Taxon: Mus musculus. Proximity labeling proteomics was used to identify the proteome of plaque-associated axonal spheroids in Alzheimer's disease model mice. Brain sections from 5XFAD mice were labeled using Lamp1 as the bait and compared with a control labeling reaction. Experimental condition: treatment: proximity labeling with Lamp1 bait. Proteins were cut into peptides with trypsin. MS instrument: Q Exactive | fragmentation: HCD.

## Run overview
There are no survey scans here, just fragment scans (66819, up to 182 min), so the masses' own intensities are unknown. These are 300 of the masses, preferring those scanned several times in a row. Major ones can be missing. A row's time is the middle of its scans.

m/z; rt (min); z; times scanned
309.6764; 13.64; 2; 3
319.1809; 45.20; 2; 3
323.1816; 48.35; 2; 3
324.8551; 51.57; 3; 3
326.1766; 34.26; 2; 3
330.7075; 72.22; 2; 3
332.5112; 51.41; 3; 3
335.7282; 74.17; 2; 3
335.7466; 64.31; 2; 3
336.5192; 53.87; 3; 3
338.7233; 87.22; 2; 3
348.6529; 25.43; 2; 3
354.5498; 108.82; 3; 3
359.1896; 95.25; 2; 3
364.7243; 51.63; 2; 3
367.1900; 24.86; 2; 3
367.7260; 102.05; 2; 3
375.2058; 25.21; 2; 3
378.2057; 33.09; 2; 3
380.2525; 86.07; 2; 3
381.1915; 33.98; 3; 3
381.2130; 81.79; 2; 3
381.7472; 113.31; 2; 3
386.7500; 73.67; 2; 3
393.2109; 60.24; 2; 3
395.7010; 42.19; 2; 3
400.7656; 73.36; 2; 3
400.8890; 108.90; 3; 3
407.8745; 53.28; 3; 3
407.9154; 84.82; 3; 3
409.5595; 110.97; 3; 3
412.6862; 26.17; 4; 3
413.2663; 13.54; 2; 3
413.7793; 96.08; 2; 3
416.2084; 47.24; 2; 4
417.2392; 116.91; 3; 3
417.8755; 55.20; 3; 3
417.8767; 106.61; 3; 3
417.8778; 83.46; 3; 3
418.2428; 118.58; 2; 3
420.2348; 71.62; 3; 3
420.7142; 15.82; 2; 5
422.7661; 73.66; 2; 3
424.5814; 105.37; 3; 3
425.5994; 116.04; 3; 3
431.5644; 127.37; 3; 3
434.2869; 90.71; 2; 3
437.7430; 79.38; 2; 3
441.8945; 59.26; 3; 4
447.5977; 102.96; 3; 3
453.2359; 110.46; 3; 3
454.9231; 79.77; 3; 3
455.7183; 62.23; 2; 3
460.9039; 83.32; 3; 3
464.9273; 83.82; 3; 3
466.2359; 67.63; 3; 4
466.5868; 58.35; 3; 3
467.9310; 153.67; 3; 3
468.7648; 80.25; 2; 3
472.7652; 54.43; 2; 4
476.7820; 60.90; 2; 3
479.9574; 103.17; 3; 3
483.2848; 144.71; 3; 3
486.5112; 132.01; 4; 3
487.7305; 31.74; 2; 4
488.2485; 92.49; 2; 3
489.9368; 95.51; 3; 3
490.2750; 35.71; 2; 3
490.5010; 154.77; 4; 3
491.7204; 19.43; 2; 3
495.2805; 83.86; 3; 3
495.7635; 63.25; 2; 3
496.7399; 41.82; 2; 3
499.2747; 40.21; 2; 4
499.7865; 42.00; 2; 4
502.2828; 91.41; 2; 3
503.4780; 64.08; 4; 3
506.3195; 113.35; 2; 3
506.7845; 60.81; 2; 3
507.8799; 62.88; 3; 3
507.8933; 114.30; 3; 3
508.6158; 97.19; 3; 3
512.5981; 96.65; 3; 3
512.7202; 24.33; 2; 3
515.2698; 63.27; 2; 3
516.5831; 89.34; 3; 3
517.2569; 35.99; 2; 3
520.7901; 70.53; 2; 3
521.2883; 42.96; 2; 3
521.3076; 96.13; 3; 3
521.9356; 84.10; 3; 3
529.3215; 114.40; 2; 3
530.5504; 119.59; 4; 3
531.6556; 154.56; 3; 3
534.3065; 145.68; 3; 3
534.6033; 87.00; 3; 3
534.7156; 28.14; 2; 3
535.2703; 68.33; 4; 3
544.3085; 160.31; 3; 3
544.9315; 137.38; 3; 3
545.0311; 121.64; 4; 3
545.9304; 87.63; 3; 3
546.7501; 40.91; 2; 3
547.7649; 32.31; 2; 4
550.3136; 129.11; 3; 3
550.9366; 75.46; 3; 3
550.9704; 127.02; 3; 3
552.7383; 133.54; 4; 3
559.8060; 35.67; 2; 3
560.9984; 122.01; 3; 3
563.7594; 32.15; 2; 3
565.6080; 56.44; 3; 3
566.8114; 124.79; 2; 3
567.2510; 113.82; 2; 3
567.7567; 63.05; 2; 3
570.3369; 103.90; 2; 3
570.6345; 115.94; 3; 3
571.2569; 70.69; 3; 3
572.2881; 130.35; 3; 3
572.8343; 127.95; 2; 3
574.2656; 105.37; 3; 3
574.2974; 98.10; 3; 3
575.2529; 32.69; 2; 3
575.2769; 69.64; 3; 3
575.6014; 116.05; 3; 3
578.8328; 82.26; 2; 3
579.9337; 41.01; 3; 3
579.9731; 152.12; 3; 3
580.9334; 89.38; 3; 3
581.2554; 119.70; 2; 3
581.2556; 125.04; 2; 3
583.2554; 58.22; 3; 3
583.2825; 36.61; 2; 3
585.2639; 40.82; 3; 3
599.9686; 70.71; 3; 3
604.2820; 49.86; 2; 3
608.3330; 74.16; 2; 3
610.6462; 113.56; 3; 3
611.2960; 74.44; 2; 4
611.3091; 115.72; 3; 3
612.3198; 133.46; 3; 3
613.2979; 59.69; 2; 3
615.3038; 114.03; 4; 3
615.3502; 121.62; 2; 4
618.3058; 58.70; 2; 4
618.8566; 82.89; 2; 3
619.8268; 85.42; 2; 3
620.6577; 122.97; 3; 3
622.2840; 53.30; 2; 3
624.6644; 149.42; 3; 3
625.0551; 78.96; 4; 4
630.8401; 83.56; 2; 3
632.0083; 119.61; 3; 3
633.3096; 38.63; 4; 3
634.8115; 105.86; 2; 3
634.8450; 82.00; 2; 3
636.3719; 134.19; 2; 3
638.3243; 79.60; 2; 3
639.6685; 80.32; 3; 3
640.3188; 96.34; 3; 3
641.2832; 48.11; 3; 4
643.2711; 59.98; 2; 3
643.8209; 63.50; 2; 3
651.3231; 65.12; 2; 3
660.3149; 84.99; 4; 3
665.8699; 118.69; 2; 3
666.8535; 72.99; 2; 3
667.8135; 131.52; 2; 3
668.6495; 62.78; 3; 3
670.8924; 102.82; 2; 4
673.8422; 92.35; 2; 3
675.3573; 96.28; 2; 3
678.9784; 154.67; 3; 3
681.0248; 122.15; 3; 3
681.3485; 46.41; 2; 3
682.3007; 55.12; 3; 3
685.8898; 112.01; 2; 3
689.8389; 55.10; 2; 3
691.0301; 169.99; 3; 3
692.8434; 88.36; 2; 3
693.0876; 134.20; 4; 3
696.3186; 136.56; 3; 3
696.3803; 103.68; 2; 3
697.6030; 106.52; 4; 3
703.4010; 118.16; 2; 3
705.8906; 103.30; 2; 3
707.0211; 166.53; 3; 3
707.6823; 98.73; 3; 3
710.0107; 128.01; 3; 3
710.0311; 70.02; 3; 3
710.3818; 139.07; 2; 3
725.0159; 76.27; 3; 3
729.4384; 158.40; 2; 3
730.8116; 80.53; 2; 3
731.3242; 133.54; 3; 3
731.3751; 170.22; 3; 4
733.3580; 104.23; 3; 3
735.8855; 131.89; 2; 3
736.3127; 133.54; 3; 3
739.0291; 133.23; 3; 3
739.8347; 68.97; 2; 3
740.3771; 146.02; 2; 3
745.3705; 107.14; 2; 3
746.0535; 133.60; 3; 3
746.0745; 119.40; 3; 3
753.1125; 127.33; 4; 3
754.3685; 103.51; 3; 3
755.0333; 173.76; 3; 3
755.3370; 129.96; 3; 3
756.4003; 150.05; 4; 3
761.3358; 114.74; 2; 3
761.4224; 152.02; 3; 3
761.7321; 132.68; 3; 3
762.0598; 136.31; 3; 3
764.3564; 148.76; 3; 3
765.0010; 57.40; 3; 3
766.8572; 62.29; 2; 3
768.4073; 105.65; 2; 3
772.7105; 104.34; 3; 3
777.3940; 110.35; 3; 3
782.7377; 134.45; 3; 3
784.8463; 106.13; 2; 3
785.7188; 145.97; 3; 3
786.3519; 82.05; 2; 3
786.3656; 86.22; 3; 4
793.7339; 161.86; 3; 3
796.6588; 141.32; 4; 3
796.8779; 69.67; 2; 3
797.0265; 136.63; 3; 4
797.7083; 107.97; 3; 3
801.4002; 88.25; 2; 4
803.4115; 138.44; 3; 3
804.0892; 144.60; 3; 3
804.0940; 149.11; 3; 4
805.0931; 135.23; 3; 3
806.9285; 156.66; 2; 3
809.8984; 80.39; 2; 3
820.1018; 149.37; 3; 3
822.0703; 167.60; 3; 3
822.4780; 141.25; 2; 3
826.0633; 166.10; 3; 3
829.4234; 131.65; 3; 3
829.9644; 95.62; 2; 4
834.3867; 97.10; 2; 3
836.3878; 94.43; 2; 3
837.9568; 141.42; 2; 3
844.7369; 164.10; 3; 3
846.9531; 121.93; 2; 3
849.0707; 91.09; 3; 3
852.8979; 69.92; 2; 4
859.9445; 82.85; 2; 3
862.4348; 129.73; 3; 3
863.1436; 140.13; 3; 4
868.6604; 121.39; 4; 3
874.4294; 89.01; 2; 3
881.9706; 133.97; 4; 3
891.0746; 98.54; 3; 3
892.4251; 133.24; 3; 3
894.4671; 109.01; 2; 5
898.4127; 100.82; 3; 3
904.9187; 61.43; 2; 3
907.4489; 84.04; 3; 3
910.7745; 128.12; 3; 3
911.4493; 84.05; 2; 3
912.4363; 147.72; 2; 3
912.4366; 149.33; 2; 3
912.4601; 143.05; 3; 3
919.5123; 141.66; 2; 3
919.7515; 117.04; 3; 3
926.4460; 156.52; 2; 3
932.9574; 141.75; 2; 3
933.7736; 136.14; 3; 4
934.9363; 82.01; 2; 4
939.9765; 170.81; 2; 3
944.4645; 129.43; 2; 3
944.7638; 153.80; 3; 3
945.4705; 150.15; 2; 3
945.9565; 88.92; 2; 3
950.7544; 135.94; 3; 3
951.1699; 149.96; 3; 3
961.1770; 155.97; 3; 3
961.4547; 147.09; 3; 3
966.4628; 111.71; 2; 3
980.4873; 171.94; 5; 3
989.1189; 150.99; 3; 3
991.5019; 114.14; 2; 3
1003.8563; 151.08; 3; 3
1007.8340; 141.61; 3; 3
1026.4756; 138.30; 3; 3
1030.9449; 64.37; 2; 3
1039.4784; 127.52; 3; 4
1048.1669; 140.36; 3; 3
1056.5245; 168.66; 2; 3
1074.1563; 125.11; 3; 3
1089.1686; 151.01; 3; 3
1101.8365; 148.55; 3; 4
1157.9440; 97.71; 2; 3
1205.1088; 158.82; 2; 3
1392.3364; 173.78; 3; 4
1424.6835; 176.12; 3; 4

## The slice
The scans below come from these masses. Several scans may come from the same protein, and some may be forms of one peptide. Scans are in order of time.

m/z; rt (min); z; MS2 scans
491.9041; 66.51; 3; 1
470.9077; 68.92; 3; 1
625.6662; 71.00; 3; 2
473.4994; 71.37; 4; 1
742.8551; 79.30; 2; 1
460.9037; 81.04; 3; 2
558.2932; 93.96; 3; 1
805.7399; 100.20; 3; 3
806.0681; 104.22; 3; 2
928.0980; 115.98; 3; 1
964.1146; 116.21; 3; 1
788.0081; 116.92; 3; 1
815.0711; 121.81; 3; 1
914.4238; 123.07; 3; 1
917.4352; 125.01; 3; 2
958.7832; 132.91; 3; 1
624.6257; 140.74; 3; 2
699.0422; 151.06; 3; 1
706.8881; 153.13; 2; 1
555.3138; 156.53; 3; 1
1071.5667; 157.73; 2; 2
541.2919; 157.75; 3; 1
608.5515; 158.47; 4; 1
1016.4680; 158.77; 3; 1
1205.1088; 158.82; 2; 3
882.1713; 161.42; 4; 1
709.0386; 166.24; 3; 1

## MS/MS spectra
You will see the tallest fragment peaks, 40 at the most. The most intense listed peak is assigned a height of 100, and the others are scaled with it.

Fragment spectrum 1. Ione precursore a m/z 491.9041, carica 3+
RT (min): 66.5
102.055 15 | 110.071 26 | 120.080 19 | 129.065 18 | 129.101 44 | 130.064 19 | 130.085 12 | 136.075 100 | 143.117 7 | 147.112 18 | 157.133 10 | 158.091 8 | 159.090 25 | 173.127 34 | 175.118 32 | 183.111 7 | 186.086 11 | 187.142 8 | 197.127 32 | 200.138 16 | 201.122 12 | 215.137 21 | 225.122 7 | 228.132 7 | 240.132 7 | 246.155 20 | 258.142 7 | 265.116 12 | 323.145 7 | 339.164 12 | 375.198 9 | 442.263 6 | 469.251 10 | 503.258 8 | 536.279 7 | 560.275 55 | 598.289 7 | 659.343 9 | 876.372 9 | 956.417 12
Annotation: 147.112 (y1 +K), 469.251 (y4 +GHQ), 598.289 (y5 +E), 876.372 (y7 +DY), 129.101 (y1-H2O), 130.085 (y1-NH3), 258.142 (y2-NH3), 225.122 (b2-H2O), 339.164 (b3-H2O), 102.055 (a1), 215.137 (a2), 323.145 (internal GHQ), 110.071 (imm H), 136.075 (imm Y)
Candidate: EINLQDYEGHQK, probability 90%
From: Fibrinogen alpha chain (Fga, E9PV24)

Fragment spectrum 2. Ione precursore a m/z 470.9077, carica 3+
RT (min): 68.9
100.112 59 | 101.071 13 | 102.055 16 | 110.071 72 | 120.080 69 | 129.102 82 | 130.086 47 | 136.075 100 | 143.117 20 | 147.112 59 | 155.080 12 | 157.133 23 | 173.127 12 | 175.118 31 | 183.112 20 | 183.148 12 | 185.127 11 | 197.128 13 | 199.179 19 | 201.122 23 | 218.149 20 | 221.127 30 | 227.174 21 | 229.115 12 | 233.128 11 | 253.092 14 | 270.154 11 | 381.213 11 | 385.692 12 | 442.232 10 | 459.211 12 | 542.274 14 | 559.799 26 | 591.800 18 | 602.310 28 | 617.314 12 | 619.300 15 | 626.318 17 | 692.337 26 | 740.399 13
Annotation: no assignments
Candidate: not identified

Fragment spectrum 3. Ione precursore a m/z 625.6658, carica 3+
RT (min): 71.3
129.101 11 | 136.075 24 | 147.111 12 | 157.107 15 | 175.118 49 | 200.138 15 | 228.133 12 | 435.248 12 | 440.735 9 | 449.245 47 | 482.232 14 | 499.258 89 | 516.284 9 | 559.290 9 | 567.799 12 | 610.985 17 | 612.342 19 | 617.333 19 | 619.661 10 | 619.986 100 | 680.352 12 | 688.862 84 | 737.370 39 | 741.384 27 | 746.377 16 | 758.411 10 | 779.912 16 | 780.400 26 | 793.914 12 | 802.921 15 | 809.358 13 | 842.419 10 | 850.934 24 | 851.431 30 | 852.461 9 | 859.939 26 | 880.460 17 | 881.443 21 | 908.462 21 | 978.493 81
Annotation: 175.118 (y1 +R), 516.284 (y4 +NLN), 617.333 (y5 +T), 780.400 (y6 +Y), 881.443 (y7 +T), 978.493 (y8 +P), 567.799 (y9++ +R), 688.862 (y11++ +IE), 746.377 (y12++ +D), 802.921 (y13++ +L), 859.939 (y14++ +N), 499.258 (b4), 612.342 (b5 +I), 741.384 (b6 +E), 449.245 (b7++ +R), 680.352 (b11++), 737.370 (b12++ +N), 793.914 (b13++ +L), 850.934 (b14++ +N), 157.107 (y1-H2O), 559.290 (y9-NH3++), 851.431 (y14-NH3++), 482.232 (b4-NH3), 880.460 (b7-NH3), 440.735 (b7-NH3++), 842.419 (b14-NH3++), 619.661 (precursor-H2O+++), 619.986 (precursor-NH3+++), 200.138 (internal NL-CO), 228.133 (internal NL), 136.075 (imm Y)
Candidate: RNLDIERPTYTNLNR, probability 99%
From: Tubulin alpha-1A chain (Tuba1a, P68369) (or a close relative)

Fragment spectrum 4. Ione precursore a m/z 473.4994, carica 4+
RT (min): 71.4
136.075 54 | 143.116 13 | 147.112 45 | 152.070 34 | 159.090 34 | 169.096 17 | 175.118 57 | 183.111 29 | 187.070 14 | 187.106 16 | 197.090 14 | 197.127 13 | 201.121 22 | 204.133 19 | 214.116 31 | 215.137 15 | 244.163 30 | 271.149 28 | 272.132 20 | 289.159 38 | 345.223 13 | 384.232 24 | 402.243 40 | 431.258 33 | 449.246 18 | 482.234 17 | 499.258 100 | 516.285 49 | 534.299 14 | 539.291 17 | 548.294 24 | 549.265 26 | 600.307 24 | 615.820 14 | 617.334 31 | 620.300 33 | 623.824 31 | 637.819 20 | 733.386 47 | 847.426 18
Relative to scan 3, the neutral mass is about 15.99 Da heavier. Recurring here: scan 3's b4, b7++, y1, y4 and y5.
Annotation: 175.118 (y1 +R), 289.159 (y2 +N), 402.243 (y3 +L), 516.285 (y4 +N), 617.334 (y5 +T), 271.149 (b2 +RN), 384.232 (b3 +L), 499.258 (b4 +D), 449.246 (b7++ +IER), 637.819 (b10++ +P[+15.9949]TY), 272.132 (y2-NH3), 600.307 (y5-NH3), 482.234 (b4-NH3), 136.075 (imm Y)
Candidate: RNLDIERP[+15.9949]TYTNLNR, probability 60%; alternatively other, probability 40%
From: Tubulin alpha-1A chain (Tuba1a, P68369) (or a close relative), if the peptide is right

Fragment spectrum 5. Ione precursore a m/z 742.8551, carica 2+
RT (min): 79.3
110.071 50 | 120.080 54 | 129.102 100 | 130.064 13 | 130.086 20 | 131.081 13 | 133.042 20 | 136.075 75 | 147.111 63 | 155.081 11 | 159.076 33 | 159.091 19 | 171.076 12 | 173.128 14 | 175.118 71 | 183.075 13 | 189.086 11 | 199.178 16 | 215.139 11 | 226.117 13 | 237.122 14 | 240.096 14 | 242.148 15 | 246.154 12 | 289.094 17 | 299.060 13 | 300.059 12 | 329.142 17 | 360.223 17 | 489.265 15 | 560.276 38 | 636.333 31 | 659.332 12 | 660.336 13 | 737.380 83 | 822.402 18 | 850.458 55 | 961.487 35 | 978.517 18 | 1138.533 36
Annotation: 147.111 (y1 +K), 360.223 (y3 +NV), 489.265 (y4 +E), 636.333 (y5 +F), 737.380 (y6 +T), 850.458 (y7 +L), 978.517 (y8 +Q), 159.076 (b2 +AS), 129.102 (y1-H2O), 130.086 (y1-NH3), 961.487 (y8-NH3), 329.142 (b4-H2O), 131.081 (a2), 171.076 (internal ST-H2O), 189.086 (internal ST), 215.139 (internal LT), 242.148 (internal QL), 289.094 (internal C[+57.0215]Q), 120.080 (imm F), 133.042 (imm C(cam))
Candidate: ASSTC[+57.0215]QLTFENVK, probability 99%
From: Short/branched chain specific acyl-CoA dehydrogenase, mitochondrial (Acadsb, Q9DBL1)

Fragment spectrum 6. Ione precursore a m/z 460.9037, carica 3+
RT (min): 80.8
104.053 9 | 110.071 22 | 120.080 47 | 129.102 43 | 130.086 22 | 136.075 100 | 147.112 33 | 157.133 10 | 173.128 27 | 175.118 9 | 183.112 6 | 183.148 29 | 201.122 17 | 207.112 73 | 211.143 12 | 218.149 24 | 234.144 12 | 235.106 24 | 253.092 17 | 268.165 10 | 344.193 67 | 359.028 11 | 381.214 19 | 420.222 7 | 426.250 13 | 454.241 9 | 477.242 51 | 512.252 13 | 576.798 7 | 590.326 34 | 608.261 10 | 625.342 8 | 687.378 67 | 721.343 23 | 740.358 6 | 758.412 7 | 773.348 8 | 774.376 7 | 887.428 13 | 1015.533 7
Annotation: 147.112 (y1 +K), 218.149 (y2 +A), 381.214 (y3 +Y), 512.252 (y4 +M), 625.342 (y5 +L), 740.358 (y6 +D), 887.428 (y7 +F), 1015.533 (y8 +K), 576.798 (y9++ +H), 129.102 (y1-H2O), 130.086 (y1-NH3), 477.242 (b4-NH3), 201.122 (a2), 207.112 (internal YA-CO), 235.106 (internal YA), 253.092 (internal DH), 104.053 (imm M), 110.071 (imm H), 120.080 (imm F), 136.075 (imm Y)
Candidate: LDHKFDLMYAK, probability 99%
From: Tubulin alpha-1A chain (Tuba1a, P68369) (or a close relative)

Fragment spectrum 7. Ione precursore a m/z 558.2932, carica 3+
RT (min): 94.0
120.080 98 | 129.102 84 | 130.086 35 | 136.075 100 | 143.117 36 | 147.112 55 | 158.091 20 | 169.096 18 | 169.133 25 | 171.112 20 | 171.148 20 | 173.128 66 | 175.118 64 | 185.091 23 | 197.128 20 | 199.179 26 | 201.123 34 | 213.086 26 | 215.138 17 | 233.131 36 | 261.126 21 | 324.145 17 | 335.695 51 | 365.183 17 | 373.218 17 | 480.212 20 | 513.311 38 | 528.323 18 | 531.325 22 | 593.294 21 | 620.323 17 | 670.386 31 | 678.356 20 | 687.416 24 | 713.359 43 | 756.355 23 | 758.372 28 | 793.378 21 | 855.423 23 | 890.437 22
Annotation: 175.118 (y1 +R), 373.218 (y3 +PT), 678.356 (y6 +ASF), 793.378 (y7 +D), 890.437 (y8 +P), 158.091 (y1-NH3), 199.179 (a2), 120.080 (imm F)
Candidate: LIHLSM[+15.9949]APDASFPTR isolated at M+1, probability 70%; alternatively other, probability 30%
From: Adhesion G protein-coupled receptor B1 (Adgrb1, Q3UHD1), if the peptide is right

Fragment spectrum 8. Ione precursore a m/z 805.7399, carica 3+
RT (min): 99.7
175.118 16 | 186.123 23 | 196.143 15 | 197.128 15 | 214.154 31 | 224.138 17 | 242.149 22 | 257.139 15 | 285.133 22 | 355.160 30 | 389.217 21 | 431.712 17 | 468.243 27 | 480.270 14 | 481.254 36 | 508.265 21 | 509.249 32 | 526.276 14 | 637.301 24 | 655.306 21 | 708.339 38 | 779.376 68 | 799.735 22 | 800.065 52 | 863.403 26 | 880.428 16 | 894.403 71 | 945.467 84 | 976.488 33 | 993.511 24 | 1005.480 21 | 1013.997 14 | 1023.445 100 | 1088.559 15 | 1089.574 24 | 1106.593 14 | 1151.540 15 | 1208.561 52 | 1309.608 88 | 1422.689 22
Annotation: 175.118 (y1 +R), 637.301 (y5), 708.339 (y6 +A), 779.376 (y7 +A), 894.403 (y8 +D), 1023.445 (y9 +E), 1151.540 (y10 +K), 1208.561 (y11 +G), 1309.608 (y12 +T), 655.306 (y12++), 1422.689 (y13 +I), 945.467 (y17++), 1013.997 (y18++ +H), 242.149 (b2 +QL), 389.217 (b3 +F), 526.276 (b4 +H), 880.428 (b7 +PEQ), 993.511 (b8 +L), 1106.593 (b9 +I), 1005.480 (y18-NH3++), 224.138 (b2-H2O), 508.265 (b4-H2O), 509.249 (b4-NH3), 863.403 (b7-NH3), 431.712 (b7-H2O++), 976.488 (b8-NH3), 1089.574 (b9-NH3), 214.154 (a2), 799.735 (precursor-H2O+++), 800.065 (precursor-NH3+++), 186.123 (internal GK), 257.139 (internal FH-CO), 285.133 (internal FH), 355.160 (internal PEQ), 468.243 (internal PEQL)
Candidate: QLFHPEQLITGKEDAANNYAR, probability 99%
From: Tubulin alpha-1A chain (Tuba1a, P68369) (or a close relative)

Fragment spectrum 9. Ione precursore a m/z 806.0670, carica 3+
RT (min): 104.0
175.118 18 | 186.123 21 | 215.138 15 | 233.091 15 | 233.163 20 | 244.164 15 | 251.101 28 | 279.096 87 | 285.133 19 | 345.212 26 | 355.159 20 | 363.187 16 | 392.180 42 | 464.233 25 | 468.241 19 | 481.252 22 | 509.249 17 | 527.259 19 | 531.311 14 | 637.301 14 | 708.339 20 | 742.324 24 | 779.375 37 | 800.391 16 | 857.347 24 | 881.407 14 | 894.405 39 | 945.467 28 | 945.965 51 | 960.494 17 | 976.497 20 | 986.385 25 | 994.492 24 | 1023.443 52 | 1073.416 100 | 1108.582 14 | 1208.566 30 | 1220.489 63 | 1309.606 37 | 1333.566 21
Against scan 8, this peptide measures about 0.98 Da heavier. Shared peaks include that scan's y5, y6, y7, y8, y9, y11, y12 and y17++. Moved by the same mass: scan 8's b4 to 527.259, b7 to 881.407, b8 to 994.492.
Annotation: 175.118 (y1 +R), 637.301 (y5), 708.339 (y6 +A), 779.375 (y7 +A), 894.405 (y8 +D), 1023.443 (y9 +E), 1208.566 (y11 +GK), 1309.606 (y12 +T), 945.467 (y17++), 527.259 (b4), 881.407 (b7 +PEQ), 994.492 (b8 +L), 509.249 (b4-H2O), 215.138 (a2), 800.391 (precursor-NH3+++), 355.159 (internal PEQ), 468.241 (internal PEQL), 945.965 (y17++ iso1)
Candidate: Q[+0.9840]LFHPEQLITGKEDAANNYAR, probability 95%
From: Tubulin alpha-1A chain (Tuba1a, P68369) (or a close relative)

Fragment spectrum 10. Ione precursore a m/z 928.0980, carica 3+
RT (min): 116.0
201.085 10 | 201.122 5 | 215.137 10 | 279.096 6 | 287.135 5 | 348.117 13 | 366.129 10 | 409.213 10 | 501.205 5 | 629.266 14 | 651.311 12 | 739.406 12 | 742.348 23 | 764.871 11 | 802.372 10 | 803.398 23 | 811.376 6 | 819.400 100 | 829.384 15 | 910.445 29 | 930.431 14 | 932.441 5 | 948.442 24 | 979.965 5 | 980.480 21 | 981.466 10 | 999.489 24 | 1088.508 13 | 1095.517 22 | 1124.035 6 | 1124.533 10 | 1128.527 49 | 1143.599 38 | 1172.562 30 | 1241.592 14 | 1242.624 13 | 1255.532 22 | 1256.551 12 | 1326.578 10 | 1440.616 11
Annotation: 409.213 (y3 +M[+31.9898]VK), 651.311 (y5 +NQ), 819.400 (y7 +PA), 948.442 (y8 +E), 1095.517 (y9 +F), 1255.532 (y10 +C[+57.0215]), 1326.578 (y11 +A), 1440.616 (y12 +N), 501.205 (b4), 629.266 (b5 +Q), 742.348 (b6 +L), 829.384 (b7 +S), 999.489 (b9 +VA), 1128.527 (b10 +E), 802.372 (y7-NH3), 930.431 (y8-H2O), 811.376 (b7-H2O), 910.445 (b8-H2O), 981.466 (b9-H2O), 201.085 (internal AE), 201.122 (internal LS), 215.137 (internal IT), 287.135 (internal TNA)
Candidate: AYHEQLSVAEITNAC[+57.0215]FEPANQM[+31.9898]VK, probability 90%
From: Tubulin alpha-1A chain (Tuba1a, P68369) (or a close relative)

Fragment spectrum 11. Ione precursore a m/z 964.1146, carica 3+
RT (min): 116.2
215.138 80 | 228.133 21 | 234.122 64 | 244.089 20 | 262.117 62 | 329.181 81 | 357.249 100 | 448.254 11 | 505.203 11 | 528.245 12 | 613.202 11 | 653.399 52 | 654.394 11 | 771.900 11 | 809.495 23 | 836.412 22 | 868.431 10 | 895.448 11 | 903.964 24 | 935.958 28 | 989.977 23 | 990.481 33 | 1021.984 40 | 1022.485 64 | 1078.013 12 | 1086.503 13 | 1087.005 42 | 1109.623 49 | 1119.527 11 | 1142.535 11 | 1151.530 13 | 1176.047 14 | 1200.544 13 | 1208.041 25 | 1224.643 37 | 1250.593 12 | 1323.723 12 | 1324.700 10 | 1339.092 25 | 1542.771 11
Annotation: 357.249 (y3 +PLK), 653.399 (y6 +PAQ), 809.495 (y7 +R), 1109.623 (y9 +NW), 1224.643 (y10 +D), 1323.723 (y11 +V), 935.958 (y16++), 1021.984 (y18++ +GD), 1086.503 (y19++ +E), 1208.041 (y21++ +NE), 215.138 (b2 +TL), 329.181 (b3 +N), 903.964 (y16-CH4SO++), 989.977 (y18-CH4SO++), 1176.047 (y21-CH4SO++), 228.133 (internal LN), 234.122 (internal NF-CO), 262.117 (internal NF), 505.203 (internal NFNE), 990.481 (y18-CH4SO++ iso1), 1022.485 (y18++ iso1)
Candidate: TLNFNEEGDAEEAM[+15.9949]VDNWRPAQPLK, probability 99%
From: Carbonic anhydrase 2 (Ca2, P00920)

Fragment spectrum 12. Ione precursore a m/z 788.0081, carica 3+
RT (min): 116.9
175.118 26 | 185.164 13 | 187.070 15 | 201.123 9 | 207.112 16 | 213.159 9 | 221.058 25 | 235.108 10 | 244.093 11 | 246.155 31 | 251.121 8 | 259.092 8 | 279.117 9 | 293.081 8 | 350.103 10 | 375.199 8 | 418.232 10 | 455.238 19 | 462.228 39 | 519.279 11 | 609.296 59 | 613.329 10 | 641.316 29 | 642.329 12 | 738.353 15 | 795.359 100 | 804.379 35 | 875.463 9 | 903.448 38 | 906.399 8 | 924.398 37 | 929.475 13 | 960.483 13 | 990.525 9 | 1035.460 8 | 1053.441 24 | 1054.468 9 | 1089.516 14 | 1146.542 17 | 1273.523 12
Annotation: 175.118 (y1 +R), 246.155 (y2 +A), 375.199 (y3 +E), 462.228 (y4 +S), 609.296 (y5 +F), 795.359 (y7 +GE), 924.398 (y8 +E), 1053.441 (y9 +E), 455.238 (b4), 641.316 (b5 +W), 804.379 (b6 +Y), 903.448 (b7 +V), 1089.516 (b9 +GE), 1146.542 (b10 +G), 906.399 (y8-H2O), 187.070 (internal GE), 207.112 (internal FS-CO), 221.058 (internal GM[+31.9898]), 235.108 (internal FS), 244.093 (internal GEG), 259.092 (internal EE), 293.081 (internal M[+31.9898]E), 350.103 (internal EGM[+31.9898])
Candidate: AFVHWYVGEGM[+31.9898]EEGEFSEAR, probability 90%
From: Tubulin alpha-1A chain (Tuba1a, P68369) (or a close relative)

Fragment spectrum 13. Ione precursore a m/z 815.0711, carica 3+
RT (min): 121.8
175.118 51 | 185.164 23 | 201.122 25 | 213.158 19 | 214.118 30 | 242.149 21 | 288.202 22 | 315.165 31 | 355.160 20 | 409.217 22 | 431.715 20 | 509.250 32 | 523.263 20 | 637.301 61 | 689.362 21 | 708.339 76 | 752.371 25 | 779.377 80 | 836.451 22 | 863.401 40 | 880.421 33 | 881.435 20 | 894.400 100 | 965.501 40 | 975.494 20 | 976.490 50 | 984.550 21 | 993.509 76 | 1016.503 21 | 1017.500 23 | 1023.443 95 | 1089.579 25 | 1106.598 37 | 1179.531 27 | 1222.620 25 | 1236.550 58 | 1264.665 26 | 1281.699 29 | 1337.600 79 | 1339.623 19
Relative to scan 8, the neutral mass is about 27.99 Da heavier. Shared peaks include scan 8's b8, b9, y1, y5, y6, y7, y8 and y9. Shifted by that mass: that scan's y10 to 1179.531, y11 to 1236.550, y12 to 1337.600.
Annotation: 175.118 (y1 +R), 409.217 (y3 +YA), 523.263 (y4 +N), 637.301 (y5 +N), 708.339 (y6 +A), 779.377 (y7 +A), 894.400 (y8 +D), 1023.443 (y9 +E), 1179.531 (y10 +K[+27.9949]), 1236.550 (y11 +G), 1337.600 (y12 +T), 242.149 (b2 +QL), 752.371 (b6), 880.421 (b7 +Q), 993.509 (b8 +L), 1106.598 (b9 +I), 1264.665 (b11 +TG), 509.250 (b4-NH3), 863.401 (b7-NH3), 431.715 (b7-H2O++), 975.494 (b8-H2O), 976.490 (b8-NH3), 214.118 (internal GK[+27.9949]), 315.165 (internal TGK[+27.9949]), 355.160 (internal PEQ)
Candidate: QLFHPEQLITGK[+27.9949]EDAANNYAR, probability 90%
From: Tubulin alpha-1A chain (Tuba1a, P68369) (or a close relative)

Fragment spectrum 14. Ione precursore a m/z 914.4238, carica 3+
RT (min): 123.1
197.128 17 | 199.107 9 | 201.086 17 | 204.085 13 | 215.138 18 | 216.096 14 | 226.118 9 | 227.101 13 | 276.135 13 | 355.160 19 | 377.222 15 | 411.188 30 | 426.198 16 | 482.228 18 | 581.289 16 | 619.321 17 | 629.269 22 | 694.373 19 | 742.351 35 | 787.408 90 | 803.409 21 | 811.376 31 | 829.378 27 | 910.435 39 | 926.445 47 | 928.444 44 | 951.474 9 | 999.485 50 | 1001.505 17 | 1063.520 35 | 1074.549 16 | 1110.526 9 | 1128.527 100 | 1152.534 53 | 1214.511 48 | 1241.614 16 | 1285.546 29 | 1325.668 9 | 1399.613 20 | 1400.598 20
Compared with scan 10, this peptide measures about 41.02 Da lighter. The peaks in common include that scan's b5, b6, b7, b9 and b10. Moved by the same mass: that scan's y10 to 1214.511, y11 to 1285.546, y12 to 1399.613.
Annotation: 377.222 (y3 +MVK), 619.321 (y5 +NQ), 787.408 (y7 +PA), 1063.520 (y9 +FE), 1214.511 (y10 +C[+47.9847]), 1285.546 (y11 +A), 1399.613 (y12 +N), 629.269 (b5), 742.351 (b6 +L), 829.378 (b7 +S), 928.444 (b8 +V), 999.485 (b9 +A), 1128.527 (b10 +E), 1241.614 (b11 +I), 811.376 (b7-H2O), 910.435 (b8-H2O), 1110.526 (b10-H2O), 197.128 (internal IT-H2O), 199.107 (internal EP-CO), 201.086 (internal AE), 215.138 (internal IT), 216.096 (internal TN), 227.101 (internal EP)
Candidate: AYHEQLSVAEITNAC[+47.9847]FEPANQMVK, probability 90%
From: Tubulin alpha-1A chain (Tuba1a, P68369) (or a close relative)

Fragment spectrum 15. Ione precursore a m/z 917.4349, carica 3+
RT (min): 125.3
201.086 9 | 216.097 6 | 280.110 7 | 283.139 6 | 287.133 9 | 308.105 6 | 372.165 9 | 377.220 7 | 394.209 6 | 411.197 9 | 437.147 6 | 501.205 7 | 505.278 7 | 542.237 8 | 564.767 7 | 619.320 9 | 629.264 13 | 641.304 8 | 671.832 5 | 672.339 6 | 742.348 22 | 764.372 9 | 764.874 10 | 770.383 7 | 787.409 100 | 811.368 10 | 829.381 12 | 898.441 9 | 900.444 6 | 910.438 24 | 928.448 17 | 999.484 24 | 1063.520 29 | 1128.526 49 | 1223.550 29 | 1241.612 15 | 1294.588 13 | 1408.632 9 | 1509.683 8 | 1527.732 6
Compared with scan 14, the neutral mass is about 9.03 Da heavier. Recurring here: scan 14's b8, b9, b10, b11, y3, y5, y7 and y9. Moved by the same mass: that scan's y10 to 1223.550, y11 to 1294.588, y12 to 1408.632.
Annotation: 377.220 (y3 +MVK), 505.278 (y4 +Q), 619.320 (y5 +N), 787.409 (y7 +PA), 394.209 (y7++), 1063.520 (y9 +FE), 1223.550 (y10 +C[+57.0215]), 1294.588 (y11 +A), 1408.632 (y12 +N), 1509.683 (y13 +T), 372.165 (b3 +AYH), 501.205 (b4 +E), 629.264 (b5 +Q), 742.348 (b6 +L), 829.381 (b7 +S), 928.448 (b8 +V), 999.484 (b9 +A), 1128.526 (b10 +E), 564.767 (b10++), 1241.612 (b11 +I), 671.832 (b12++ +T), 1527.732 (b14 +NA), 764.372 (b14++), 770.383 (y7-NH3), 898.441 (y8-H2O), 811.368 (b7-H2O), 910.438 (b8-H2O), 201.086 (internal AE), 216.097 (internal TN), 280.110 (internal C[+57.0215]F-CO), 283.139 (internal PAN), 287.133 (internal TNA), 308.105 (internal C[+57.0215]F), 411.197 (internal PANQ), 437.147 (internal C[+57.0215]FE), 542.237 (internal PANQM), 641.304 (internal PANQMV), 672.339 (b12++ iso1), 764.874 (b14++ iso1)
Candidate: AYHEQLSVAEITNAC[+57.0215]FEPANQMVK, probability 99%
From: Tubulin alpha-1A chain (Tuba1a, P68369) (or a close relative)

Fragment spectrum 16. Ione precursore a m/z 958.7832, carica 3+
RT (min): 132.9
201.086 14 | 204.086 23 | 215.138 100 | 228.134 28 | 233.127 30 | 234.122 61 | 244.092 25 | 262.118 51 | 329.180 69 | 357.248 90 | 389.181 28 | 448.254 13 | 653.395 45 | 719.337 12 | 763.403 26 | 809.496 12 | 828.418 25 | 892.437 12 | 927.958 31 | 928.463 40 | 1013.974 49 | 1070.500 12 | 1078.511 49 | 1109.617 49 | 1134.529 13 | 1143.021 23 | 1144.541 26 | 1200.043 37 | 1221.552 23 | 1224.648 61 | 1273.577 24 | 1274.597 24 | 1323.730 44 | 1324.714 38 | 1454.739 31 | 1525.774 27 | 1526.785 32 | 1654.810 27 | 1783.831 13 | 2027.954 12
Compared with scan 11, this peptide measures about 15.99 Da lighter. Shared peaks include that scan's b2, b3, y3, y6, y7, y9, y10 and y11. Shifted by that mass, divided by the ion's charge: scan 11's y16++ to 927.958, y18++ to 1013.974, y19++ to 1078.511, y21++ to 1200.043.
Annotation: 357.248 (y3 +PLK), 653.395 (y6 +PAQ), 809.496 (y7 +R), 1109.617 (y9 +NW), 1224.648 (y10 +D), 1323.730 (y11 +V), 1454.739 (y12 +M), 1525.774 (y13 +A), 763.403 (y13++), 1654.810 (y14 +E), 892.437 (y15++ +E), 927.958 (y16++ +A), 1013.974 (y18++ +GD), 1078.511 (y19++ +E), 1143.021 (y20++ +E), 1200.043 (y21++ +N), 1273.577 (y22++ +F), 215.138 (b2 +TL), 329.180 (b3 +N), 719.337 (b6 +FNE), 201.086 (internal AE), 228.134 (internal LN), 234.122 (internal NF-CO), 244.092 (internal NE), 262.118 (internal NF), 928.463 (y16++ iso1), 1526.785 (y13 iso1)
Candidate: TLNFNEEGDAEEAMVDNWRPAQPLK, probability 99%
From: Carbonic anhydrase 2 (Ca2, P00920)

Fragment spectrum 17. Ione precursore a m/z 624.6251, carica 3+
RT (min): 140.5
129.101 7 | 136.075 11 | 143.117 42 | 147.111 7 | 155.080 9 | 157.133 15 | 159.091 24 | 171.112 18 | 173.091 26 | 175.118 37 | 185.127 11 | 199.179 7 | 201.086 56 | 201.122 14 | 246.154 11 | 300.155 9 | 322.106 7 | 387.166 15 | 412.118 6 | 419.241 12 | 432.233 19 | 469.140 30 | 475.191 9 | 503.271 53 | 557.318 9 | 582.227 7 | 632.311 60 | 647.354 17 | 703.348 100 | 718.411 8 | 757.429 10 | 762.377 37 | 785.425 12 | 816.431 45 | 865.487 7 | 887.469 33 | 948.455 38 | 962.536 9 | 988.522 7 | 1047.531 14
Annotation: 175.118 (y1 +R), 246.154 (y2 +A), 432.233 (y3 +W), 503.271 (y4 +A), 632.311 (y5 +E), 703.348 (y6 +A), 816.431 (y7 +I), 887.469 (y8 +A), 988.522 (y9 +T), 171.112 (b2 +AV), 322.106 (b3 +C[+47.9847]), 469.140 (b4 +M[+15.9949]), 582.227 (b5 +L), 143.117 (a2), 155.080 (internal TA-H2O), 157.133 (internal AI-CO), 173.091 (internal TA), 185.127 (internal AI), 201.086 (internal AE), 201.122 (internal LS), 387.166 (internal EAW), 412.118 (internal C[+47.9847]M[+15.9949]L), 159.091 (imm W)
Candidate: AVC[+47.9847]M[+15.9949]LSNTTAIAEAWAR, probability 90%
From: Tubulin alpha-1A chain (Tuba1a, P68369) (or a close relative)

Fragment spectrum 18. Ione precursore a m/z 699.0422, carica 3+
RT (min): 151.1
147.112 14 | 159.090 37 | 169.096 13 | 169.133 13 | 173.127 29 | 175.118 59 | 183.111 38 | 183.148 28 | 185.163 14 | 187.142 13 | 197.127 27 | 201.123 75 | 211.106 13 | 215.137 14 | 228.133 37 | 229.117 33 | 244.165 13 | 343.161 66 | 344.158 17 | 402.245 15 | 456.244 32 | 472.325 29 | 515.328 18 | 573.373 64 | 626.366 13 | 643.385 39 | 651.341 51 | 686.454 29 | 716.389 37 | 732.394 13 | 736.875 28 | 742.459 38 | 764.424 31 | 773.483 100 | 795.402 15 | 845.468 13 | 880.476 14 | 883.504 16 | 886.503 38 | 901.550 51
Annotation: 175.118 (y1 +R), 472.325 (y4 +ILA), 573.373 (y5 +T), 686.454 (y6 +L), 773.483 (y7 +S), 901.550 (y8 +Q), 228.133 (b2 +LN), 343.161 (b3 +D), 456.244 (b4 +L), 211.106 (b2-NH3)
Candidate: LNDLLGDTTSYQSLTILAR isolated at M+1, probability 99%
From: Huntingtin (Htt, P42859)

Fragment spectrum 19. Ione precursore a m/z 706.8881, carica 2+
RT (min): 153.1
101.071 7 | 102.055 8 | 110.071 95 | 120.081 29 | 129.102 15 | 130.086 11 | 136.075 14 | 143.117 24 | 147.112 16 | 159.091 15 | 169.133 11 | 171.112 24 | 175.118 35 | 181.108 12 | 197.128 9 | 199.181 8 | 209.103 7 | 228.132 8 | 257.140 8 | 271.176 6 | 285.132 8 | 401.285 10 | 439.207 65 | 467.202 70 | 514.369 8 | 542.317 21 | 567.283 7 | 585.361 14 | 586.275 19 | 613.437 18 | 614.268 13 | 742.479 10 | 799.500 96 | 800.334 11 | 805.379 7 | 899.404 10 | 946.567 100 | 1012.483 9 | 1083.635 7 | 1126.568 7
Annotation: 175.118 (y1 +R), 401.285 (y3 +LI), 514.369 (y4 +I), 613.437 (y5 +V), 742.479 (y6 +E), 799.500 (y7 +G), 946.567 (y8 +F), 1083.635 (y9 +H), 542.317 (y9++), 467.202 (b4), 614.268 (b5 +F), 800.334 (b7 +GE), 899.404 (b8 +V), 1012.483 (b9 +I), 271.176 (y2-NH3), 439.207 (a4), 586.275 (a5), 181.108 (internal AH-CO), 209.103 (internal AH), 257.140 (internal HF-CO), 285.132 (internal HF), 101.071 (imm Q), 102.055 (imm E), 110.071 (imm H), 120.081 (imm F)
Candidate: [-17.0265]-QFAHFGEVILIR, probability 99%
From: Synaptojanin-1 (Synj1, Q8CHC4)

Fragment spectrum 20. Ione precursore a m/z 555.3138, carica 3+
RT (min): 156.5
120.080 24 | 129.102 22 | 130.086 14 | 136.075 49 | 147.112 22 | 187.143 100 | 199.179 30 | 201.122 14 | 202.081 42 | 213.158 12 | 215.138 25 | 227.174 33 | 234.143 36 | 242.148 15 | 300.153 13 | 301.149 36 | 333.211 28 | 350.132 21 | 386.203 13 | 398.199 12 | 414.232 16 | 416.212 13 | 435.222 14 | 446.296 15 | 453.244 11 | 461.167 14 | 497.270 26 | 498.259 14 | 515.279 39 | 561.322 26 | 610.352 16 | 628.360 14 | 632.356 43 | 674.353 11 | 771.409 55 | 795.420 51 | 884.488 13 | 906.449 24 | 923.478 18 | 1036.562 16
Annotation: 147.112 (y1 +K), 234.143 (y2 +S), 333.211 (y3 +V), 446.296 (y4 +I), 561.322 (y5 +D), 632.356 (y6 +A), 795.420 (y7 +Y), 923.478 (y8 +Q), 1036.562 (y9 +L), 215.138 (b2 +TI), 416.212 (b4 +SN), 515.279 (b5 +V), 628.360 (b6 +L), 129.102 (y1-H2O), 130.086 (y1-NH3), 906.449 (y8-NH3), 398.199 (b4-H2O), 497.270 (b5-H2O), 610.352 (b6-H2O), 187.143 (a2), 199.179 (internal LL-CO), 201.122 (internal IS), 202.081 (internal SN), 213.158 (internal VL), 227.174 (internal LL), 242.148 (internal LQ), 300.153 (internal ADI), 301.149 (internal SNV), 350.132 (internal YAD), 414.232 (internal ISNV), 136.075 (imm Y)
Candidate: TISNVLLQYADIVSK, probability 99%
From: Protein unc-13 homolog A (Unc13a, Q4KUS2)

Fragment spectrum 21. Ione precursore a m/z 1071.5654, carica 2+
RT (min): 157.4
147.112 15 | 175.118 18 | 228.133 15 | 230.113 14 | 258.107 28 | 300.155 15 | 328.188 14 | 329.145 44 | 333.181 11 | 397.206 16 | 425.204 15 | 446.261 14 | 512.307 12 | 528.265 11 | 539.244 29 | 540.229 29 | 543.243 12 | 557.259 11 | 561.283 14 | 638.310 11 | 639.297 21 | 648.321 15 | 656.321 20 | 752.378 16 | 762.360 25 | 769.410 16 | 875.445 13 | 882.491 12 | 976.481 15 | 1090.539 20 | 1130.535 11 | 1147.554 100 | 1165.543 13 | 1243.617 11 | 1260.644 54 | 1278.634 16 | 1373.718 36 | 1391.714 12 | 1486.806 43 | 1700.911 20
Annotation: 147.112 (y1 +K), 333.181 (y3 +AD), 446.261 (y4 +L), 561.283 (y5 +D), 648.321 (y6 +S), 762.360 (y7 +N), 875.445 (y8 +L), 976.481 (y9 +T), 1090.539 (y10 +N), 1147.554 (y11 +G), 1260.644 (y12 +L), 1373.718 (y13 +L), 1486.806 (y14 +L), 1700.911 (y16 +DV), 258.107 (b2 +QE), 329.145 (b3 +A), 557.259 (b5 +ID), 656.321 (b6 +V), 769.410 (b7 +L), 882.491 (b8 +L), 1130.535 (y11-NH3), 1243.617 (y12-NH3), 425.204 (b4-NH3), 539.244 (b5-H2O), 540.229 (b5-NH3), 638.310 (b6-H2O), 639.297 (b6-NH3), 752.378 (b7-NH3), 230.113 (a2), 228.133 (internal LN), 300.155 (internal AID), 328.188 (internal IDV)
Candidate: QEAIDVLLLGNTLNSDLADK, probability 99%
From: Synaptojanin-1 (Synj1, Q8CHC4)

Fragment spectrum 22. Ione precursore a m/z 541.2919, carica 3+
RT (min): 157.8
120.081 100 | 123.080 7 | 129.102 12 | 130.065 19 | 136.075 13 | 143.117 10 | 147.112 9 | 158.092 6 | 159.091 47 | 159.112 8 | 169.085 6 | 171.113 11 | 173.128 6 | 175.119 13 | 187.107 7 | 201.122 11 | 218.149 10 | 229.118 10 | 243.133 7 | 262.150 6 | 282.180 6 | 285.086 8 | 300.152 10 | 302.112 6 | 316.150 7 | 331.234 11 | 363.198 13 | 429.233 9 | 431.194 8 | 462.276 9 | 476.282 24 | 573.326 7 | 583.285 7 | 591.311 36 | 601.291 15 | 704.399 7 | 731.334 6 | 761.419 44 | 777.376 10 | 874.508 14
Annotation: 147.112 (y1 +K), 218.149 (y2 +A), 331.234 (y3 +L), 462.276 (y4 +M), 591.311 (y5 +E), 704.399 (y6 +L), 761.419 (y7 +G), 874.508 (y8 +L), 601.291 (b6), 129.102 (y1-H2O), 201.122 (y2-NH3), 583.285 (b6-H2O), 731.334 (b7-NH3), 143.117 (internal LG-CO), 159.112 (internal SV-CO), 171.113 (internal LG), 187.107 (internal SV), 243.133 (internal LE), 300.152 (internal GLE), 431.194 (internal GLEM), 120.081 (imm F)
Candidate: TNSVQAFLGLEMLAK, probability 99%
From: Synaptojanin-1 (Synj1, Q8CHC4)

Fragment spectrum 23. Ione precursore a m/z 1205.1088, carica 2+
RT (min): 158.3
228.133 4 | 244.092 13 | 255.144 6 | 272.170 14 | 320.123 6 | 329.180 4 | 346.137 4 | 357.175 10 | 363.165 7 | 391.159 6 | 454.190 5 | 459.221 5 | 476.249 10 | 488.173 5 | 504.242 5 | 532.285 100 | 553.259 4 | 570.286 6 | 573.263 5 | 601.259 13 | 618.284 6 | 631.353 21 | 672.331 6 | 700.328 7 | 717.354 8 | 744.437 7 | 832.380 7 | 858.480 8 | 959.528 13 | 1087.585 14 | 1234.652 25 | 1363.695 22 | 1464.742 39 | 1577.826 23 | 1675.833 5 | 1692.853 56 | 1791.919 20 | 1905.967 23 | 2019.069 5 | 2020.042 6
Annotation: 272.170 (y2 +PR), 532.285 (y4 +PY), 631.353 (y5 +V), 744.437 (y6 +L), 858.480 (y7 +N), 959.528 (y8 +T), 1087.585 (y9 +Q), 1234.652 (y10 +F), 1363.695 (y11 +E), 1464.742 (y12 +T), 1577.826 (y13 +L), 1692.853 (y14 +D), 1791.919 (y15 +V), 1905.967 (y16 +N), 320.123 (b3 +FDG), 391.159 (b4 +A), 504.242 (b5 +L), 618.284 (b6 +N), 717.354 (b7 +V), 832.380 (b8 +D), 255.144 (y2-NH3), 1675.833 (y14-NH3), 601.259 (b6-NH3), 700.328 (b7-NH3), 363.165 (a4), 476.249 (a5), 228.133 (internal LN), 244.092 (internal DGA), 329.180 (internal TNL), 357.175 (internal DGAL)
Candidate: FDGALNVDLTEFQTNLVPYPR, probability 99%
From: Tubulin alpha-1A chain (Tuba1a, P68369) (or a close relative)

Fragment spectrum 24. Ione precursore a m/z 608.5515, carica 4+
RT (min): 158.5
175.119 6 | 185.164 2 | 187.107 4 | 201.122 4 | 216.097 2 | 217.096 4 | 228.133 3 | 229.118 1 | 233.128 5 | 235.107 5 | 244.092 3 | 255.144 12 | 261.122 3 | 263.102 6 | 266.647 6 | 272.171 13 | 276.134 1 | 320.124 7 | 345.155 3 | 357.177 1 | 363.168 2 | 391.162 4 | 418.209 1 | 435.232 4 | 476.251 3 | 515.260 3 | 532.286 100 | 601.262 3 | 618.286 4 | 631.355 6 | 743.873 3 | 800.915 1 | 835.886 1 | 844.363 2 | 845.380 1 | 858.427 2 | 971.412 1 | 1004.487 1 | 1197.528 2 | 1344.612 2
Against scan 23, the neutral mass is about 21.97 Da heavier. Recurring here: scan 23's b3, b4, b6, y2, y4 and y5.
Annotation: 175.119 (y1 +R), 272.171 (y2 +P), 435.232 (y3 +Y), 532.286 (y4 +P), 266.647 (y4++), 631.355 (y5 +V), 743.873 (y12++), 263.102 (b2 +FD), 320.124 (b3 +G), 391.162 (b4 +A), 618.286 (b6 +LN), 1197.528 (b11), 1344.612 (b12 +F), 255.144 (y2-NH3), 418.209 (y3-NH3), 515.260 (y4-NH3), 601.262 (b6-NH3), 235.107 (a2), 363.168 (a4), 201.122 (internal DL-CO), 216.097 (internal TN), 228.133 (internal LN), 229.118 (internal DL), 233.128 (internal PY-CO), 244.092 (internal DGA), 261.122 (internal PY), 276.134 (internal FQ), 357.177 (internal DGAL)
Candidate: FDGALNVDLTEFQTNLVPYPR plus a sodium ion in place of a proton (+21.982 Da), site not determined, probability 90%
From: Tubulin alpha-1A chain (Tuba1a, P68369) (or a close relative)

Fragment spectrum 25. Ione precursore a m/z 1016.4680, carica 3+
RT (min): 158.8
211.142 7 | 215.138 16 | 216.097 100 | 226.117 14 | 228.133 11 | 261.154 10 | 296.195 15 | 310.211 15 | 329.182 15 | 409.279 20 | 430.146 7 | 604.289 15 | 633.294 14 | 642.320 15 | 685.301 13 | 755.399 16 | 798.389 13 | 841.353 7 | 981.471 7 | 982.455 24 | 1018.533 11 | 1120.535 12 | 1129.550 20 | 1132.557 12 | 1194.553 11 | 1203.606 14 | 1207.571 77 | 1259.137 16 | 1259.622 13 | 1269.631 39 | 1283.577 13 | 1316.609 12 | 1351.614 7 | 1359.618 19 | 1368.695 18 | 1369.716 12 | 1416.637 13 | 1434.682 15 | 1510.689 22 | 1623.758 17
Annotation: 1018.533 (y9), 1132.557 (y10 +N), 1269.631 (y11 +H), 1368.695 (y12 +V), 1194.553 (y21++), 1316.609 (y23++ +DE), 1416.637 (y25++ +IS), 216.097 (b2 +TN), 329.182 (b3 +I), 798.389 (y14-NH3++), 1351.614 (y24-NH3++)
Candidate: TNISDEESEQ[+0.9840]ATEMLVHNAQNLMQSVK, probability 40%; alternatively TNISDEESEQATEMLVHNAQNLMQSVK isolated at M+1, probability 35%; alternatively other, probability 25%
From: Vinculin (Vcl, Q64727), if the peptide is right

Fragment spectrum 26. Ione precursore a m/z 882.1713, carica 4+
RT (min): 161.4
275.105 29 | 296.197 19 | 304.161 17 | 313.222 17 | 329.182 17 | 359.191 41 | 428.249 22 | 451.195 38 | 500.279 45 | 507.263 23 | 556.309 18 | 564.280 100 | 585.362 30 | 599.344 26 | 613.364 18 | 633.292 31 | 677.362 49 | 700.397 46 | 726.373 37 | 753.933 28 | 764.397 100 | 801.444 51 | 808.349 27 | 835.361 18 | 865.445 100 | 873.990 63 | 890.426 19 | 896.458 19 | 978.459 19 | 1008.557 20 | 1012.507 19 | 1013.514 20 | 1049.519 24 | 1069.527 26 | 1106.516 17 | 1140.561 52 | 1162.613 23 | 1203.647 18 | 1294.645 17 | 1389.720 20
Annotation: 304.161 (y2 +ER), 451.195 (y3 +M[+15.9949]), 564.280 (y4 +L), 677.362 (y5 +L), 764.397 (y6 +S), 865.445 (y7 +T), 1012.507 (y8 +F), 1069.527 (y9 +G), 313.222 (b3 +KLA), 428.249 (b4 +D), 556.309 (b5 +Q), 808.349 (b7 +C[+47.9847]T), 978.459 (b9 +GL), 1106.516 (b10 +Q), 1049.519 (b19++), 500.279 (y4-CH4SO), 613.364 (y5-CH4SO), 700.397 (y6-CH4SO), 801.444 (y7-CH4SO), 296.197 (b3-NH3), 1013.514 (y8 iso1)
Candidate: KLADQC[+47.9847]TGLQGFLVFHSFGGGTGSGFTSLLM[+15.9949]ER, probability 40%; alternatively other, probability 60%
From: Tubulin alpha-1A chain (Tuba1a, P68369) (or a close relative), if the peptide is right

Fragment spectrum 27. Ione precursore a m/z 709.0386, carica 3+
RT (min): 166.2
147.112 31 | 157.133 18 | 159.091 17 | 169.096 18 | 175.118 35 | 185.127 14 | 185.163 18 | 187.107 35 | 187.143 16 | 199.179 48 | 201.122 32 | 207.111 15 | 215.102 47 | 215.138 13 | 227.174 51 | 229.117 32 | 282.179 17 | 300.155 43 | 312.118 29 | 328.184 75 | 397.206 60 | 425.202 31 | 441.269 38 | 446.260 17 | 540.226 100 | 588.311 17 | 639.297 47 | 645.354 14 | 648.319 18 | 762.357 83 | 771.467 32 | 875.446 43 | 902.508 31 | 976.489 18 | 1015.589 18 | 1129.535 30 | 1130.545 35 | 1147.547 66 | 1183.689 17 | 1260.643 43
Compared with scan 21, this peptide measures about 17.02 Da lighter. Recurring here: scan 21's y1, y4, y6, y7, y8, y9, y11 and y12. Moved by the same mass: that scan's b3 to 312.118, b5 to 540.226, b6 to 639.297.
Annotation: 147.112 (y1 +K), 446.260 (y4 +LAD), 648.319 (y6 +SD), 762.357 (y7 +N), 875.446 (y8 +L), 976.489 (y9 +T), 1147.547 (y11 +GN), 1260.643 (y12 +L), 312.118 (b3 +[-17.0265]-QEA), 425.202 (b4 +I), 540.226 (b5 +D), 639.297 (b6 +V), 1129.535 (y11-H2O), 1130.545 (y11-NH3), 397.206 (a4), 157.133 (internal AI-CO), 185.127 (internal AI), 187.107 (internal DV-CO), 187.143 (internal TL-CO), 199.179 (internal LL-CO), 201.122 (internal ID-CO), 215.102 (internal DV), 215.138 (internal TL), 227.174 (internal LL), 229.117 (internal ID), 300.155 (internal AID), 328.184 (internal IDV), 441.269 (internal IDVL)
Candidate: [-17.0265]-QEAIDVLLLGNTLNSDLADK, probability 99%
From: Synaptojanin-1 (Synj1, Q8CHC4)

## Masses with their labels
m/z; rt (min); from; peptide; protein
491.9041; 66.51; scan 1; EINLQDYEGHQK; Fga
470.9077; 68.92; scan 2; unlabelled; -
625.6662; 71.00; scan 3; RNLDIERPTYTNLNR; Tuba1a (or a close relative)
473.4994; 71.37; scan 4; RNLDIERP[+15.9949]TYTNLNR (uncertain); Tuba1a (or a close relative), if the peptide is right
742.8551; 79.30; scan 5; ASSTC[+57.0215]QLTFENVK; Acadsb
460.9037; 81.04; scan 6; LDHKFDLMYAK; Tuba1a (or a close relative)
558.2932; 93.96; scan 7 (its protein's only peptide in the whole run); LIHLSM[+15.9949]APDASFPTR isolated at M+1 (uncertain); Adgrb1, if the peptide is right (rests on one peptide)
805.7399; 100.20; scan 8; QLFHPEQLITGKEDAANNYAR; Tuba1a (or a close relative)
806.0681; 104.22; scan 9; Q[+0.9840]LFHPEQLITGKEDAANNYAR; Tuba1a (or a close relative)
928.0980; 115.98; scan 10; AYHEQLSVAEITNAC[+57.0215]FEPANQM[+31.9898]VK; Tuba1a (or a close relative)
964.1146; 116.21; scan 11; TLNFNEEGDAEEAM[+15.9949]VDNWRPAQPLK; Ca2
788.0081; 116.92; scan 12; AFVHWYVGEGM[+31.9898]EEGEFSEAR; Tuba1a (or a close relative)
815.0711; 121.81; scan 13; QLFHPEQLITGK[+27.9949]EDAANNYAR; Tuba1a (or a close relative)
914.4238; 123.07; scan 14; AYHEQLSVAEITNAC[+47.9847]FEPANQMVK; Tuba1a (or a close relative)
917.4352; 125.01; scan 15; AYHEQLSVAEITNAC[+57.0215]FEPANQMVK; Tuba1a (or a close relative)
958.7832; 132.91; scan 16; TLNFNEEGDAEEAMVDNWRPAQPLK; Ca2
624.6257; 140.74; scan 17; AVC[+47.9847]M[+15.9949]LSNTTAIAEAWAR; Tuba1a (or a close relative)
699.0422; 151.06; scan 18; LNDLLGDTTSYQSLTILAR isolated at M+1; Htt
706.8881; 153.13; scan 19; [-17.0265]-QFAHFGEVILIR; Synj1
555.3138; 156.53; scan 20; TISNVLLQYADIVSK; Unc13a
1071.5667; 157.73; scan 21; QEAIDVLLLGNTLNSDLADK; Synj1
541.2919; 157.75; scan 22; TNSVQAFLGLEMLAK; Synj1
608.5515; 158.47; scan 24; FDGALNVDLTEFQTNLVPYPR with a sodium ion in place of a proton (+21.982 Da); the site is not settled; Tuba1a (or a close relative)
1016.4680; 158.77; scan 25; TNISDEESEQ[+0.9840]ATEMLVHNAQNLMQSVK (only a guess); Vcl, if the peptide is right
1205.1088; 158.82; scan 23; FDGALNVDLTEFQTNLVPYPR; Tuba1a (or a close relative)
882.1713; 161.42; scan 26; KLADQC[+47.9847]TGLQGFLVFHSFGGGTGSGFTSLLM[+15.9949]ER (only a guess); Tuba1a (or a close relative), if the peptide is right
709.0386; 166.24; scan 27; [-17.0265]-QEAIDVLLLGNTLNSDLADK; Synj1

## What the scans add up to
- Scans 3, 6, 8, 9, 10, 12, 13, 14, 15, 17, 23 and 24: 7 peptides of Tubulin alpha-1A chain (Tuba1a, P68369). These scans cover residues 85-105, 215-229, 244-264, 281-304, 374-401 and 403-422 of its 451 residues. Each could also come from a close relative. Scans 4 and 26 may belong here too.
- Scans 19, 21, 22 and 27: 3 peptides of Synaptojanin-1 (Synj1, Q8CHC4). These scans cover residues 390-404, 473-492 and 921-932 of its 1574 residues.